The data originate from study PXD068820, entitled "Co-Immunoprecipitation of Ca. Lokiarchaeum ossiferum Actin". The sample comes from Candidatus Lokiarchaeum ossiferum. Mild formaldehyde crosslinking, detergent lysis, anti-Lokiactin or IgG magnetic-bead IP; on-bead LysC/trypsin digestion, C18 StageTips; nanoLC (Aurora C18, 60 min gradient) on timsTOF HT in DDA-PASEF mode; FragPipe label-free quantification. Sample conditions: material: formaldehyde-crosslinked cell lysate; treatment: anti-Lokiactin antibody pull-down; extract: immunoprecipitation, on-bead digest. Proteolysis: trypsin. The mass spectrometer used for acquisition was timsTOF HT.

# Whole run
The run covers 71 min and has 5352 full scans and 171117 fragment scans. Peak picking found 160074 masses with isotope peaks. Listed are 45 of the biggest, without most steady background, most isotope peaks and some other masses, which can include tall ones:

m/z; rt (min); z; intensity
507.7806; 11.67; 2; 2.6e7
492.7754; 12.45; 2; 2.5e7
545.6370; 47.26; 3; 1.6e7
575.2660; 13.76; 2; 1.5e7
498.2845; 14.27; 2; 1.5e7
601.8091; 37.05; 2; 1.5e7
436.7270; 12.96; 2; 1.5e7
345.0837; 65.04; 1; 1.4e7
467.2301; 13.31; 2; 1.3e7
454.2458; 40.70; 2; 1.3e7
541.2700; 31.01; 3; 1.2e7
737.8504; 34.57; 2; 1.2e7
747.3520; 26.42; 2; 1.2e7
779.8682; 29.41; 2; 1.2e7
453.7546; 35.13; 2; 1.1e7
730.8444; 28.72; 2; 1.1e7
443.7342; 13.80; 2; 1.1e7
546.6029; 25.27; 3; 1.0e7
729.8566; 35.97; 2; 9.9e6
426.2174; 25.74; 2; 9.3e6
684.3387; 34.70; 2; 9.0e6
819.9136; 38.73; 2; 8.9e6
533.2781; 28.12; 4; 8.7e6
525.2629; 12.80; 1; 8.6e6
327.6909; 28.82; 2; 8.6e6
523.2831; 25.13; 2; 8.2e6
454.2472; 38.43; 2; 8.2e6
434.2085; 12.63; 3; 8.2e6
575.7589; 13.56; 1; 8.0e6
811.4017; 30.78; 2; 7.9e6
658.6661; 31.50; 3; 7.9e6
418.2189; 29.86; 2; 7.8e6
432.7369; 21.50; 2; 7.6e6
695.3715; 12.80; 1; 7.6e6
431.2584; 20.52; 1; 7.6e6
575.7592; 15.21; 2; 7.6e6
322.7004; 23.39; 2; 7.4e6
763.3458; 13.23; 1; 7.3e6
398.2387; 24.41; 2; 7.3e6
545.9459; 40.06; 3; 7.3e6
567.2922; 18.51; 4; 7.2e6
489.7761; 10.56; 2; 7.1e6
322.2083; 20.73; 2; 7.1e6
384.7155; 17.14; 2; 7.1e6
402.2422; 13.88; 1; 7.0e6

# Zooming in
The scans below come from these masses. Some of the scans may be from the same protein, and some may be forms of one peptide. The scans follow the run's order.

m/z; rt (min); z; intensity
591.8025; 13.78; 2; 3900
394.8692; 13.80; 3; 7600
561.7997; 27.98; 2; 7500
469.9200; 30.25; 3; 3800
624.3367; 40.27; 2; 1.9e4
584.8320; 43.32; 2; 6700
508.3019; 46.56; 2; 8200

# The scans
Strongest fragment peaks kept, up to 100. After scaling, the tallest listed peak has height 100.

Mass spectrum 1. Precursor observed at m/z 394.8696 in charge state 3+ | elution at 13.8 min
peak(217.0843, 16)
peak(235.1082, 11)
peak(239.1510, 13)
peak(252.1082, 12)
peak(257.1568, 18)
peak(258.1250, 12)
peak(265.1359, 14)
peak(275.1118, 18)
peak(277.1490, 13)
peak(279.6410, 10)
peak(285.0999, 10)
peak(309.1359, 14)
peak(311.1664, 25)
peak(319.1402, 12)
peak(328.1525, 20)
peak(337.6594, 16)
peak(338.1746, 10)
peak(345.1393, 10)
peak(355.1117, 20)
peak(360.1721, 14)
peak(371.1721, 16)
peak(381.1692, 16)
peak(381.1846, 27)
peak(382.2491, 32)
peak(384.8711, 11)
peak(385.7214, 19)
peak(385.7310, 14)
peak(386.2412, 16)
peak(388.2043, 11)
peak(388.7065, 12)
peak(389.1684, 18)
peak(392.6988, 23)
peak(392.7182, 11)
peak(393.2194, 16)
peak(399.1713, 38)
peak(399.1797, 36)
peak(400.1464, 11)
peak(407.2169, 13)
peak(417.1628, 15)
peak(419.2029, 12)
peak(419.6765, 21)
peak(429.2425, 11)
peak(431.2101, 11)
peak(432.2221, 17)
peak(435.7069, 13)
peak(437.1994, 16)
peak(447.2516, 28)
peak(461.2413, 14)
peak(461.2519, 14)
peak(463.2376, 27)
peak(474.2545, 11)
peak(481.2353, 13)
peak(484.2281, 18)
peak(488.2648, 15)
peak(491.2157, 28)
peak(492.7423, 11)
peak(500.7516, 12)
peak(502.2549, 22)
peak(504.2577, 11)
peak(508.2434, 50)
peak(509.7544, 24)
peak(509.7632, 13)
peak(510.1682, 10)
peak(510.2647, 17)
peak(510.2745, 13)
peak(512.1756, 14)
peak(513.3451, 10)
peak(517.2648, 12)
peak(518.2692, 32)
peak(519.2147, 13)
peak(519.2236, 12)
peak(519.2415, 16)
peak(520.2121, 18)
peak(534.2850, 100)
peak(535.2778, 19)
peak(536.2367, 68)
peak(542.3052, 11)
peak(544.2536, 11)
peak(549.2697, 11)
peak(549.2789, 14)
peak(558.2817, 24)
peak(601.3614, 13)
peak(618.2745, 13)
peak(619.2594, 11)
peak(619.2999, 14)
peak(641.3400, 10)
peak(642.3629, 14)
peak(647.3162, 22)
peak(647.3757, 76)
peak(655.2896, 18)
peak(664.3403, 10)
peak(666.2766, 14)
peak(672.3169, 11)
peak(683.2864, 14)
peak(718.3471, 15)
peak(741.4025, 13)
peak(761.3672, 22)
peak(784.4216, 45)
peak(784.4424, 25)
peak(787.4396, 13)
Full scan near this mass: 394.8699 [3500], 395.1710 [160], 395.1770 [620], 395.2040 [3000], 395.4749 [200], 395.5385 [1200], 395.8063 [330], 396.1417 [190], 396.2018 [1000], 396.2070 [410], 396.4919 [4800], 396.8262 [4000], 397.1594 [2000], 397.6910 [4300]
Best candidate: FNHHISTAQK (prob. 0.99)
Labelled peaks: y4 447.2516 | y5 534.2850 | y6 647.3757 | y7 784.4216 | y7++ 392.7182 | y8++ 461.2519 | y9++ 518.2692 | b3 399.1797 | b4 536.2367 | b7++ 419.2029 | y4-H2O 429.2425 | y5-NH3 517.2648 | b3-H2O 381.1692 | b4-NH3 519.2147 | b6-H2O 718.3471 | b6-NH3++ 360.1721 | b9-H2O++ 509.7544 | a4 508.2434 | int NHH 389.1684 | int NHHI 502.2549

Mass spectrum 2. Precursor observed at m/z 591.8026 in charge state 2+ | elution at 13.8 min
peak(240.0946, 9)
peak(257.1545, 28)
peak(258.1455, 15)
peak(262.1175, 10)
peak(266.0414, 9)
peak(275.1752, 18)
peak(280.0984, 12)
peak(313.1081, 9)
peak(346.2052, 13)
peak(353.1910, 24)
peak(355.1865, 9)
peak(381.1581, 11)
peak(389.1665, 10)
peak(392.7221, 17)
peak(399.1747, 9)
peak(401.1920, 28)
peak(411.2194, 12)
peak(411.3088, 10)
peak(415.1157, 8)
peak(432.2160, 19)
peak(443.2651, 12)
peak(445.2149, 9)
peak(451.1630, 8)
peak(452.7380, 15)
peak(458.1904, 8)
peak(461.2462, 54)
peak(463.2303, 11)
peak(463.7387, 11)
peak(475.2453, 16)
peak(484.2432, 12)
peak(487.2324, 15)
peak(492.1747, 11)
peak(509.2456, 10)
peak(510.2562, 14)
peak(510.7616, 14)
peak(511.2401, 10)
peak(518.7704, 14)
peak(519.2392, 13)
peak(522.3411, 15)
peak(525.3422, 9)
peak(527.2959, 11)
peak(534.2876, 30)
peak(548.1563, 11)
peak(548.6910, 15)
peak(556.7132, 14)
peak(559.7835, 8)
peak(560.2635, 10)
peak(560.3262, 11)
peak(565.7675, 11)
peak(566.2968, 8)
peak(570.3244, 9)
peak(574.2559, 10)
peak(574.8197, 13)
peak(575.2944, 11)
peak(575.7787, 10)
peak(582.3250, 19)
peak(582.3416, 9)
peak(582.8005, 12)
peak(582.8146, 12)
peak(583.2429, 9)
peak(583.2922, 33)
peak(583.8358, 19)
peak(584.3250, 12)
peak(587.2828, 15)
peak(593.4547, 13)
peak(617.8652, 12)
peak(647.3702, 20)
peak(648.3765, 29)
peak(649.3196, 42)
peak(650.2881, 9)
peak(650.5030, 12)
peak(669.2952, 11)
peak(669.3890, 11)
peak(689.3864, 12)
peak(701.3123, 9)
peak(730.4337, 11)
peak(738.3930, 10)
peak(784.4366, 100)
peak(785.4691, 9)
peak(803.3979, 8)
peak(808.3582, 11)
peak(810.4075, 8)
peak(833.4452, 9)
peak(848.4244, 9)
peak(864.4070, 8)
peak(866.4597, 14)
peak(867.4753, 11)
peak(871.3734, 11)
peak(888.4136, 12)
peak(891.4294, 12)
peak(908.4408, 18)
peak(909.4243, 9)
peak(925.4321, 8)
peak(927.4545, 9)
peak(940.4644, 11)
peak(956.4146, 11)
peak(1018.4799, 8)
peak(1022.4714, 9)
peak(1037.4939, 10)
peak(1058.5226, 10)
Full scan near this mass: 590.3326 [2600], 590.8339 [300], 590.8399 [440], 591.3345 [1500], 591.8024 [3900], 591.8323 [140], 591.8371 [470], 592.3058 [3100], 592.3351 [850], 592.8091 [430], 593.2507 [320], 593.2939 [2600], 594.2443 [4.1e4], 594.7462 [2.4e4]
The same neutral mass as scan 1, at another charge and at about the same time. The peaks in common include that scan's b3, y5, y6, y7, y7++ and y8++.
Best candidate: FNHHISTAQK (prob. 0.99)
Labelled peaks: y2 275.1752 | y3 346.2052 | y5 534.2876 | y6 647.3702 | y7 784.4366 | y7++ 392.7221 | y8++ 461.2462 | b2 262.1175 | b3 399.1747 | b5 649.3196 | b8 908.4408 | y2-NH3 258.1455 | y8-NH3++ 452.7380 | b9-H2O 1018.4799 | parent-H2O++ 582.8005 | parent-NH3++ 583.2922 | int NHH 389.1665

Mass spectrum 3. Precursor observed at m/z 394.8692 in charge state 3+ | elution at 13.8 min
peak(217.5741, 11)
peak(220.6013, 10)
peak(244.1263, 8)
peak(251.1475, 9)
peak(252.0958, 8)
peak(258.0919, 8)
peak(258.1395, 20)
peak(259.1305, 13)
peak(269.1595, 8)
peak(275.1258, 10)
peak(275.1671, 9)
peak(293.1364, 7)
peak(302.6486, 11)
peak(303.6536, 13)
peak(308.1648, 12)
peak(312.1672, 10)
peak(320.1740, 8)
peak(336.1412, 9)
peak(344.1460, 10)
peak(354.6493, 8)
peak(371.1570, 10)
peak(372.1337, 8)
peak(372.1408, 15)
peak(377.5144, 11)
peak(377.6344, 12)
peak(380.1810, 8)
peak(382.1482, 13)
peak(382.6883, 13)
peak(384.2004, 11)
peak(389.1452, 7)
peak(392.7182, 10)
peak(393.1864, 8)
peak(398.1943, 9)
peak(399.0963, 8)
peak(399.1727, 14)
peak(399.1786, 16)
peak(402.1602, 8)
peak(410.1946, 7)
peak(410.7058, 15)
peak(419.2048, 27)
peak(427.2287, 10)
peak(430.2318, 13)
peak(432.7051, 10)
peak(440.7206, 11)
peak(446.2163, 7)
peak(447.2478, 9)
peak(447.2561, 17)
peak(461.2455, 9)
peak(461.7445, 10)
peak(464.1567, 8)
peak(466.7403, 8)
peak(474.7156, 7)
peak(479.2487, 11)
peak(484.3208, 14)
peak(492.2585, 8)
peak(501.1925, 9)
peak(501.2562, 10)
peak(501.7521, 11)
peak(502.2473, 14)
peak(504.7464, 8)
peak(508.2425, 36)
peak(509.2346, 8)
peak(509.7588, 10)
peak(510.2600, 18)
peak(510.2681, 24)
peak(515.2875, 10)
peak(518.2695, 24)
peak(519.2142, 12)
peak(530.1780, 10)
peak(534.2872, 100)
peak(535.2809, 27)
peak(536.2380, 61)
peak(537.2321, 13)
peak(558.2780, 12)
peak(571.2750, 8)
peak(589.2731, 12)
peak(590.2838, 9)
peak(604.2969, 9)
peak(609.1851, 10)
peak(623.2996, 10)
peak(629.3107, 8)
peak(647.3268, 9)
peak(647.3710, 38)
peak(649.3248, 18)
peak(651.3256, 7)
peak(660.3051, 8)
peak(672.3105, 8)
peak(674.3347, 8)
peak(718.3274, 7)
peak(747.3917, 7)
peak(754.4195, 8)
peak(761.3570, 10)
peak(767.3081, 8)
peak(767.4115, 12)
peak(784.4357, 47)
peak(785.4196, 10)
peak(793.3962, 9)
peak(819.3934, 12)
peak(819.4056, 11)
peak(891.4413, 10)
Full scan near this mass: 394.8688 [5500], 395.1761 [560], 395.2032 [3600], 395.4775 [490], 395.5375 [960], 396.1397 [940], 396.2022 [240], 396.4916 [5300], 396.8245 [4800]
Same precursor as scan 1 and at about the same time. The peaks in common include scan 1's b7++, y4, y5, y6, y7, y7++, y8++ and y9++.
Best candidate: FNHHISTAQK (prob. 0.99)
Labelled peaks: y2 275.1671 | y4 447.2561 | y5 534.2872 | y6 647.3710 | y7 784.4357 | y7++ 392.7182 | y8++ 461.2455 | y9++ 518.2695 | b3 399.1786 | b4 536.2380 | b5 649.3248 | b7++ 419.2048 | y4-NH3 430.2318 | y5-NH3++ 259.1305 | y7-NH3 767.4115 | y7-NH3++ 384.2004 | y9-NH3++ 509.7588 | b3-NH3 382.1482 | b4-NH3 519.2142 | b7-H2O 819.3934 | b7-H2O++ 410.1946 | b8-NH3++ 446.2163 | a4 508.2425 | y8++ M+1 461.7445

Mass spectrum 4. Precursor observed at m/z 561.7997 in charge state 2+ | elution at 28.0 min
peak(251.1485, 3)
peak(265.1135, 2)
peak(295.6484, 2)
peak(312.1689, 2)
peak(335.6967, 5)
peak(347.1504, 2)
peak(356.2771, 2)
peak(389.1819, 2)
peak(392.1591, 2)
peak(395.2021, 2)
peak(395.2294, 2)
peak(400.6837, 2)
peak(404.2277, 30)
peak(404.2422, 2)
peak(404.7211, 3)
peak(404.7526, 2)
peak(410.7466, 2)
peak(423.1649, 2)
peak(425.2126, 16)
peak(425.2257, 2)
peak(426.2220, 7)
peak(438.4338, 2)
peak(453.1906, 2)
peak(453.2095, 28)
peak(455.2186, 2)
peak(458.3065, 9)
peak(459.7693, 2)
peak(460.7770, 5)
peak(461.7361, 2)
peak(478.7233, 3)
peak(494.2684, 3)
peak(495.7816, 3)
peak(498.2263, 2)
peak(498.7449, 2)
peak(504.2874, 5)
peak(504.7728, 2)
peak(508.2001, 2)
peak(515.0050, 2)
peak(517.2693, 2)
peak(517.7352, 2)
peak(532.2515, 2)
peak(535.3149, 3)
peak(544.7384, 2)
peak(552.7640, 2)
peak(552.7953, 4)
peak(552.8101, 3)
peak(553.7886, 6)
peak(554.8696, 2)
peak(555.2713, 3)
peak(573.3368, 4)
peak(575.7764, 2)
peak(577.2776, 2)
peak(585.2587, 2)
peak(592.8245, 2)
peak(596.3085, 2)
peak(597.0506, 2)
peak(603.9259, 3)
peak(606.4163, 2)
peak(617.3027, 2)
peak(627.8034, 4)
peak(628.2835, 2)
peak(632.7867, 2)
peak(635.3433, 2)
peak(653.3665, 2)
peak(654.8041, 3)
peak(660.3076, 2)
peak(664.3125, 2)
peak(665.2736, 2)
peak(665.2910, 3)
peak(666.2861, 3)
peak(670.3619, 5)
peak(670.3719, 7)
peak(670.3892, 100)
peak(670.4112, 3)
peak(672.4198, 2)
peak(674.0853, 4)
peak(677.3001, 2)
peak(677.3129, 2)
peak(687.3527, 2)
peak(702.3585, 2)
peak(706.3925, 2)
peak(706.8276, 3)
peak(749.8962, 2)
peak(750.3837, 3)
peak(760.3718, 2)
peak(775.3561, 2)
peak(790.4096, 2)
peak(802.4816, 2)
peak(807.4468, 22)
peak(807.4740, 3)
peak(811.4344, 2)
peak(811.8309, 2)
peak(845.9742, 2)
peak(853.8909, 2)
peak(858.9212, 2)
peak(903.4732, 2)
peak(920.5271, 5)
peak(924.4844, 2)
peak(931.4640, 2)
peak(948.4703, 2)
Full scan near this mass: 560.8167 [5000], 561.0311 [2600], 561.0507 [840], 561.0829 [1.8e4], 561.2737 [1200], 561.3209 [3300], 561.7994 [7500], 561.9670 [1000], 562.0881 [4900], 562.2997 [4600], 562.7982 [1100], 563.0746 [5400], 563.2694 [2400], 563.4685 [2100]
Best candidate: DSIHPDIVAR (prob. 0.99)
Labelled peaks: y4 458.3065 | y5 573.3368 | y6 670.3892 | y6++ 335.6967 | y7 807.4468 | y7++ 404.2277 | y8 920.5271 | y8++ 460.7770 | y9++ 504.2874 | b4 453.2095 | b6 665.2910 | b9 948.4703 | y6-NH3 653.3665 | y7-NH3 790.4096 | y7-H2O++ 395.2294 | y9-NH3++ 495.7816 | b5-H2O 532.2515 | b7-H2O 760.3718 | a4 425.2126 | parent-H2O++ 552.7953 | int IH 251.1485

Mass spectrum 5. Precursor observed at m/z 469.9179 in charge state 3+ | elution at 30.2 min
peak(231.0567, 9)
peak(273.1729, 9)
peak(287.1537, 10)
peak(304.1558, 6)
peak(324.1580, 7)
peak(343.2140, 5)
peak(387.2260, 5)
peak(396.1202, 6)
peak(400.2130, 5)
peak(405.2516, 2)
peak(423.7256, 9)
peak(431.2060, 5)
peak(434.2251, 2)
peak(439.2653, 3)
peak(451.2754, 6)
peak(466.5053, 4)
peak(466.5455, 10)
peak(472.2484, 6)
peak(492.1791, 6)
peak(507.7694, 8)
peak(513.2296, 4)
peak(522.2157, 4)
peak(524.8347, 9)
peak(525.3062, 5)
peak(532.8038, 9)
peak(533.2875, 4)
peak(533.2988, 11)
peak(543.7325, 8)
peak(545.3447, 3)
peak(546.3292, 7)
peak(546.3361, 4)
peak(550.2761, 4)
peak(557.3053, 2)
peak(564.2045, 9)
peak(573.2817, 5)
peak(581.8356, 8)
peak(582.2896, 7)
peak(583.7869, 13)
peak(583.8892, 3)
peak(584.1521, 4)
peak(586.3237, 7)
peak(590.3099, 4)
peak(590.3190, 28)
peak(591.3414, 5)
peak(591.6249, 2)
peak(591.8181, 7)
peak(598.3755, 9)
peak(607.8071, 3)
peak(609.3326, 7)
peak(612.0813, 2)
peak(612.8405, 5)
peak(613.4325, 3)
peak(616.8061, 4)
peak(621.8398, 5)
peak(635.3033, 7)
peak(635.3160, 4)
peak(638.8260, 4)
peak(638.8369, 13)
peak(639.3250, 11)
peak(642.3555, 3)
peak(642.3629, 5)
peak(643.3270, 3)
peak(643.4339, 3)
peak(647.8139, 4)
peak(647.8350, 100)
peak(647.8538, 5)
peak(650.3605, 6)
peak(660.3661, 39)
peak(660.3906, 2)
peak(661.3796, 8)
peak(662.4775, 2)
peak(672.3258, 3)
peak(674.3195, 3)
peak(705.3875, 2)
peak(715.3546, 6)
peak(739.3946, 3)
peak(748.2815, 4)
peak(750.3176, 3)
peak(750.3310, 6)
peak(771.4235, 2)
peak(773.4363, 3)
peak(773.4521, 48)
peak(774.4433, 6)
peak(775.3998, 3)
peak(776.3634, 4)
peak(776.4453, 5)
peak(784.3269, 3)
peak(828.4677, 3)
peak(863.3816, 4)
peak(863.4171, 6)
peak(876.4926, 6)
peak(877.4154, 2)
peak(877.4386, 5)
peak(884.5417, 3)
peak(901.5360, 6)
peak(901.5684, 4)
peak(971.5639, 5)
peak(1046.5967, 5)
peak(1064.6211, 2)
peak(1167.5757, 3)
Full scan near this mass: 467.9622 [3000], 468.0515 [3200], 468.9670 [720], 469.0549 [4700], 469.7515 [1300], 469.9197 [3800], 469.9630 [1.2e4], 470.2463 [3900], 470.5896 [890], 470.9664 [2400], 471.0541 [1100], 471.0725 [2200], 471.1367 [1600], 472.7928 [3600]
Best candidate: LDDYKIDLERK (prob. 0.99)
Labelled peaks: y4 545.3447 | y4++ 273.1729 | y5 660.3661 | y6 773.4521 | y6++ 387.2260 | y7 901.5360 | y7++ 451.2754 | y8 1064.6211 | y8++ 532.8038 | y9++ 590.3190 | y10++ 647.8350 | b5 635.3033 | b7 863.4171 | y5-H2O 642.3555 | y8-H2O 1046.5967 | y10-H2O++ 638.8260 | y10-NH3++ 639.3250 | int YKI 405.2516 | int DDYK 522.2157

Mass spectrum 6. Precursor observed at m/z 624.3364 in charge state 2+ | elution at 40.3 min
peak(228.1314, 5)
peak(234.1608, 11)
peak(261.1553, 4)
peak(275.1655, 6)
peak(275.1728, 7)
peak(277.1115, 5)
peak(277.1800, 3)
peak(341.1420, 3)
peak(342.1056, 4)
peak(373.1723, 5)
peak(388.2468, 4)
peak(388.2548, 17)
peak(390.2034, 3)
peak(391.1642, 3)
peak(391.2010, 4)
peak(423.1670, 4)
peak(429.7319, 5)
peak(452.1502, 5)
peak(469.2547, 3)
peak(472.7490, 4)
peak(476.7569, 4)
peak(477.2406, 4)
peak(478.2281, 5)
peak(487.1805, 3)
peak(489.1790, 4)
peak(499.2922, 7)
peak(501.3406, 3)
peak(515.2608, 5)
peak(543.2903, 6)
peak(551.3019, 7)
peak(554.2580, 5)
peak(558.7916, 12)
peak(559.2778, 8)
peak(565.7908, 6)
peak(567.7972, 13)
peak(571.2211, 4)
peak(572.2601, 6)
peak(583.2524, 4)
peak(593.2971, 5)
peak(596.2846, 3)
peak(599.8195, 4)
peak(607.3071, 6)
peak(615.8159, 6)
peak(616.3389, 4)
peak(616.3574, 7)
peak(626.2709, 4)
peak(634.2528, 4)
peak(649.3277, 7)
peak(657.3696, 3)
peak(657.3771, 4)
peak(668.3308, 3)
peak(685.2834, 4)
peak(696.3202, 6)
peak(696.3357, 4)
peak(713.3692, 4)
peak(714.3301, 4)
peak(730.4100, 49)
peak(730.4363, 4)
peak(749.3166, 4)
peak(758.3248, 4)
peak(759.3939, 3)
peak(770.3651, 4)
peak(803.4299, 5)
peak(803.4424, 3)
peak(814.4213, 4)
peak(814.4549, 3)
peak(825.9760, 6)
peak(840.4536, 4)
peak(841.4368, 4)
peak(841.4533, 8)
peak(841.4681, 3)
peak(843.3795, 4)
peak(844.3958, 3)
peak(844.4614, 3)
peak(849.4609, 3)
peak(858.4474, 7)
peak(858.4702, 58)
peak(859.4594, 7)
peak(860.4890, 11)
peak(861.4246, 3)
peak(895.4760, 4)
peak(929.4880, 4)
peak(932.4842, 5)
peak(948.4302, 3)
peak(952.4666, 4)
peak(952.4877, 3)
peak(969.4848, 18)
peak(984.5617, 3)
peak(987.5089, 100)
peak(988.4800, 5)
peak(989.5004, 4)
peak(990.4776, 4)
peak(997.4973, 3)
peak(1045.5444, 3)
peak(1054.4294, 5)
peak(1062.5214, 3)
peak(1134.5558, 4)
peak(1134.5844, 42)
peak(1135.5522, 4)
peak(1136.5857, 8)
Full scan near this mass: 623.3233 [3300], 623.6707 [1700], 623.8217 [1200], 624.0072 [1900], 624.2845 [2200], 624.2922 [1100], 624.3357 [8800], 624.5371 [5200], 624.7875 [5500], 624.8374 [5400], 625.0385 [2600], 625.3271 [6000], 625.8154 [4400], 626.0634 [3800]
Best candidate: IFEQNDLLGAK (prob. 0.99)
Labelled peaks: y3 275.1728 | y4 388.2548 | y5 501.3406 | y6 616.3574 | y7 730.4100 | y8 858.4702 | y8++ 429.7319 | y9 987.5089 | y10 1134.5844 | y10++ 567.7972 | b2 261.1553 | b3 390.2034 | y7-NH3 713.3692 | y8-H2O 840.4536 | y8-NH3 841.4368 | y9-H2O 969.4848 | y10-H2O++ 558.7916 | y10-NH3++ 559.2778 | b7-NH3 843.3795 | parent-NH3++ 615.8159 | int EQND 487.1805

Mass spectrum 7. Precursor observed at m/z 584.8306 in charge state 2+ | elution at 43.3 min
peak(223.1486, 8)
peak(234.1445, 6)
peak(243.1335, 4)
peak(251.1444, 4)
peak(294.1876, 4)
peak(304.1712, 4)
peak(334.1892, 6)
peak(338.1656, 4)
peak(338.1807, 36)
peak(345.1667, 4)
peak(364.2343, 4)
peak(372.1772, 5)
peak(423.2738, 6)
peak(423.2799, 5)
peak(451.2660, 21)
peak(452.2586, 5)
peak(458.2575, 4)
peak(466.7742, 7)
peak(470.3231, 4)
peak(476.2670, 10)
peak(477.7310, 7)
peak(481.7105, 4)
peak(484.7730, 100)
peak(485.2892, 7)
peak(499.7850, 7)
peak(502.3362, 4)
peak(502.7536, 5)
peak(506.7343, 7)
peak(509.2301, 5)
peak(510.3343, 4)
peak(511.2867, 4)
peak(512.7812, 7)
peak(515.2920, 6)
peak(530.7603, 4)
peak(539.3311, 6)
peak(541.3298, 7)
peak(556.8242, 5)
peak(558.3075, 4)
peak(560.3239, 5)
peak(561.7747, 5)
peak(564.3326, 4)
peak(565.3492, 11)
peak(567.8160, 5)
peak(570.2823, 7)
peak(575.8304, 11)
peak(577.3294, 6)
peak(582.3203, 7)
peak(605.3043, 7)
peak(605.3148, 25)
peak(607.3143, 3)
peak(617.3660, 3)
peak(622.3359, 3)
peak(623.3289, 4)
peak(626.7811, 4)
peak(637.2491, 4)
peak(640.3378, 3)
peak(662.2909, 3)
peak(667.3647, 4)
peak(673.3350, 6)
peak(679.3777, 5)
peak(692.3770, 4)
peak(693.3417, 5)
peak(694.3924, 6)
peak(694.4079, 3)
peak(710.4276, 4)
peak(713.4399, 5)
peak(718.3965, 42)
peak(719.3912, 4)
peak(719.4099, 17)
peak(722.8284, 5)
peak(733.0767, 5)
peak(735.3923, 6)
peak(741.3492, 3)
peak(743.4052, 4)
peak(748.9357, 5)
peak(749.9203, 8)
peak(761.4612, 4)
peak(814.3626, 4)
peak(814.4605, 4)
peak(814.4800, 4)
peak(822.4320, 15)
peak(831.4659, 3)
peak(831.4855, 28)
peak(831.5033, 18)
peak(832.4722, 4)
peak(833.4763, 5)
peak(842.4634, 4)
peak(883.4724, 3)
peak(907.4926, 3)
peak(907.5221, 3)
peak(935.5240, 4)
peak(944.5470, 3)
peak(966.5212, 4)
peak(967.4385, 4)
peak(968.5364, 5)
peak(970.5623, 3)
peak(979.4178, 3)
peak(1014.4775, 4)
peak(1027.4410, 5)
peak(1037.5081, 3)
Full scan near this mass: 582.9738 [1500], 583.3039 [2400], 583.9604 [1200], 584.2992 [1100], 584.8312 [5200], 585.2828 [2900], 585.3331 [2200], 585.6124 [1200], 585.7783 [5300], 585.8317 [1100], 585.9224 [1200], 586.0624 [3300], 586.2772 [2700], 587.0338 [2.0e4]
Best candidate: SLHILEELSK (prob. 0.99)
Labelled peaks: y2 234.1445 | y4 476.2670 | y5 605.3148 | y6 718.3965 | y7 831.4855 | y8 968.5364 | y8++ 484.7730 | b3 338.1807 | b4 451.2660 | b7 822.4320 | b8 935.5240 | y4-H2O 458.2575 | y7-NH3 814.4605 | a4 423.2738 | a8 907.5221 | parent-H2O++ 575.8304 | int LE 243.1335 | int LHI 364.2343 | int LEE 372.1772

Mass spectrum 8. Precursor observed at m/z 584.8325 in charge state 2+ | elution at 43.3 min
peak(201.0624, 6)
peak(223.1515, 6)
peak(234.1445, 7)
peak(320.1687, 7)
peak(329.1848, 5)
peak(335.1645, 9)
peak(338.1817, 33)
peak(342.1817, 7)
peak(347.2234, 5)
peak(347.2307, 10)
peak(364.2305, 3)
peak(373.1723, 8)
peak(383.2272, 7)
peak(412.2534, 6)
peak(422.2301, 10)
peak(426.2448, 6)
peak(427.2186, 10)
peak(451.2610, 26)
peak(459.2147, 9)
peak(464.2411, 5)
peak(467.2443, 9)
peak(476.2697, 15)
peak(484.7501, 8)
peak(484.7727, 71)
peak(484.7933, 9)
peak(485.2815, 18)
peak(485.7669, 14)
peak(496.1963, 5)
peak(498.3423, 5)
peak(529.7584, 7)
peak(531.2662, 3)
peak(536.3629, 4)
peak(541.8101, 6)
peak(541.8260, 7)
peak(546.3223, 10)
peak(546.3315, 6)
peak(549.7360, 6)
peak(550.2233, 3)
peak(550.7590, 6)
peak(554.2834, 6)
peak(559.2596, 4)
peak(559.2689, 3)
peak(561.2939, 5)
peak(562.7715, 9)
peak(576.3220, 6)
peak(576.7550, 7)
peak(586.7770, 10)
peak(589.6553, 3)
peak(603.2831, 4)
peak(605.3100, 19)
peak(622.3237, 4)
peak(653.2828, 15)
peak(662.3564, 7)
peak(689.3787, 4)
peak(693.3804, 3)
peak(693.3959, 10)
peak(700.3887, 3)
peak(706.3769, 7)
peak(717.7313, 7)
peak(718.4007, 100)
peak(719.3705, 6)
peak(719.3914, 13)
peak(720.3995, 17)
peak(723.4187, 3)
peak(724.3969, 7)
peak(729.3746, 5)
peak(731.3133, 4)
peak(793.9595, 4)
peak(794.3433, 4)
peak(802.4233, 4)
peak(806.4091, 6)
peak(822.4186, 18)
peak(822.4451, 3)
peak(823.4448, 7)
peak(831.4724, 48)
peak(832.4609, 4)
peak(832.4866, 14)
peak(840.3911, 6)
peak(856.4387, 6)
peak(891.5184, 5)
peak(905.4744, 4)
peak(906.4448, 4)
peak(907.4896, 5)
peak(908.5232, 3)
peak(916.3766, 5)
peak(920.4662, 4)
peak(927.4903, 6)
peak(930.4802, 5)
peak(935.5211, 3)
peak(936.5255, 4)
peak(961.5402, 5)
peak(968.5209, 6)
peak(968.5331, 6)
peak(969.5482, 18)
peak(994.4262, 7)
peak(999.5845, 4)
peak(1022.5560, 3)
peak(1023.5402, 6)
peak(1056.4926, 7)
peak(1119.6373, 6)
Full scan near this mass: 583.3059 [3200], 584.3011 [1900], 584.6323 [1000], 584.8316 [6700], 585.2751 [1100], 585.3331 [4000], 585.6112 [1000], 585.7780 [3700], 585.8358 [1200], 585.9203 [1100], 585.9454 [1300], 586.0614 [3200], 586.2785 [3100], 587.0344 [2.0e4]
Same precursor as scan 7 and at about the same time. The peaks in common include that scan's b8, y2, y4, y5, y6, y7, y8 and y8++.
Best candidate: SLHILEELSK (prob. 0.99)
Labelled peaks: y2 234.1445 | y3 347.2307 | y4 476.2697 | y5 605.3100 | y6 718.4007 | y7 831.4724 | y8 968.5331 | y8++ 484.7727 | b3 338.1817 | b4 451.2610 | b6 693.3959 | b7 822.4451 | b8 935.5211 | b9 1022.5560 | y6-H2O 700.3887 | b3-H2O 320.1687 | b5-H2O 546.3315 | parent-NH3++ 576.3220 | b8 M+1 936.5255

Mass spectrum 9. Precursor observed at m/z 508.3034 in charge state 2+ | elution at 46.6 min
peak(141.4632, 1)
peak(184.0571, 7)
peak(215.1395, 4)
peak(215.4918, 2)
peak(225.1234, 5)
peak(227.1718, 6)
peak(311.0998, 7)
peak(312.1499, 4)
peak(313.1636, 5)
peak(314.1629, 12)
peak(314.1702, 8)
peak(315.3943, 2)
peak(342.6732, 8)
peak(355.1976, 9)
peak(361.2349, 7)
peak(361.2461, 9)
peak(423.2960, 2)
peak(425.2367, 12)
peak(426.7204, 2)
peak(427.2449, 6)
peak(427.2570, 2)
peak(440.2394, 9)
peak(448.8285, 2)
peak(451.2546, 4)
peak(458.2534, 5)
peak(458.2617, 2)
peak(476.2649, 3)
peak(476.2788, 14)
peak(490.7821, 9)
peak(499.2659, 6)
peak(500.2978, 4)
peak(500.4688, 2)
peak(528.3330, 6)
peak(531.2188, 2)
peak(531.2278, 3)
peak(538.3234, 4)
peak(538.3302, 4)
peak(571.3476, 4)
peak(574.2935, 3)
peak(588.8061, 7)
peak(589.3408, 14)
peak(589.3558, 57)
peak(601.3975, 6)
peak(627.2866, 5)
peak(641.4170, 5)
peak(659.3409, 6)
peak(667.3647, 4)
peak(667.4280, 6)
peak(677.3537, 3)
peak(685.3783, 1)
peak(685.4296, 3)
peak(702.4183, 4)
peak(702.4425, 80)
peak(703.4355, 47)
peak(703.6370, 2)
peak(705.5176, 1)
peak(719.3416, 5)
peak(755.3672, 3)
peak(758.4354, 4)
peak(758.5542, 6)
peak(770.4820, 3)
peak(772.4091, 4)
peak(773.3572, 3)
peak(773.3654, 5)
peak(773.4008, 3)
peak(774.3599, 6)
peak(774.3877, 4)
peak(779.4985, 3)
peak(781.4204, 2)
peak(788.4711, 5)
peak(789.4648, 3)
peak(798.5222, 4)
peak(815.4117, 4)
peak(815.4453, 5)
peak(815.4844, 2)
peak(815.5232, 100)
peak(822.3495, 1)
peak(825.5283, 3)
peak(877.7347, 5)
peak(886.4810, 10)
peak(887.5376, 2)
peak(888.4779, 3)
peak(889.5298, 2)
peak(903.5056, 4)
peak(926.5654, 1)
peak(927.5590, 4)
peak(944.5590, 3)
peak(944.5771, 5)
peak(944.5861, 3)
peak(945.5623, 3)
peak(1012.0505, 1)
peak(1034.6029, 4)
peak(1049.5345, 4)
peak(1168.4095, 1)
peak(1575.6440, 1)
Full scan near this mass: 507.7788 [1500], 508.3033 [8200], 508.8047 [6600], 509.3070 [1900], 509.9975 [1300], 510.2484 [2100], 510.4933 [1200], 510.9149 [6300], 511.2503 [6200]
Best candidate: AELLIDTLK (prob. 0.99)
Labelled peaks: y3 361.2461 | y4 476.2649 | y5 589.3558 | y6 702.4425 | y7 815.5232 | y8 944.5590 | b3 314.1702 | b4 427.2570 | y4-H2O 458.2617 | y5-H2O 571.3476 | y8-H2O 926.5654 | y8 M+1 945.5623

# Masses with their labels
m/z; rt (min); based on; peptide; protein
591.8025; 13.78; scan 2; FNHHISTAQK; Uncharacterized protein (A0ABY6I1E4)
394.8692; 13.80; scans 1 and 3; FNHHISTAQK; Uncharacterized protein (A0ABY6I1E4)
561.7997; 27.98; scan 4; DSIHPDIVAR; Uncharacterized protein (A0ABY6I1E4)
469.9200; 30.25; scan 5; LDDYKIDLERK; Uncharacterized protein (A0ABY6I1E4)
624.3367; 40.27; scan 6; IFEQNDLLGAK; Uncharacterized protein (A0ABY6I1E4)
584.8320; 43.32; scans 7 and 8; SLHILEELSK; Uncharacterized protein (A0ABY6I1E4)
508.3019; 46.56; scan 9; AELLIDTLK; Uncharacterized protein (A0ABY6I1E4)

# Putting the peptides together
- Scans 1, 2, 3, 4, 5, 6, 7, 8 and 9: 6 peptides of Uncharacterized protein (NEF87_004809, A0ABY6I1E4). These scans cover residues 109-118, 154-163, 210-219, 293-303, 335-345 and 361-369 of its 457 residues.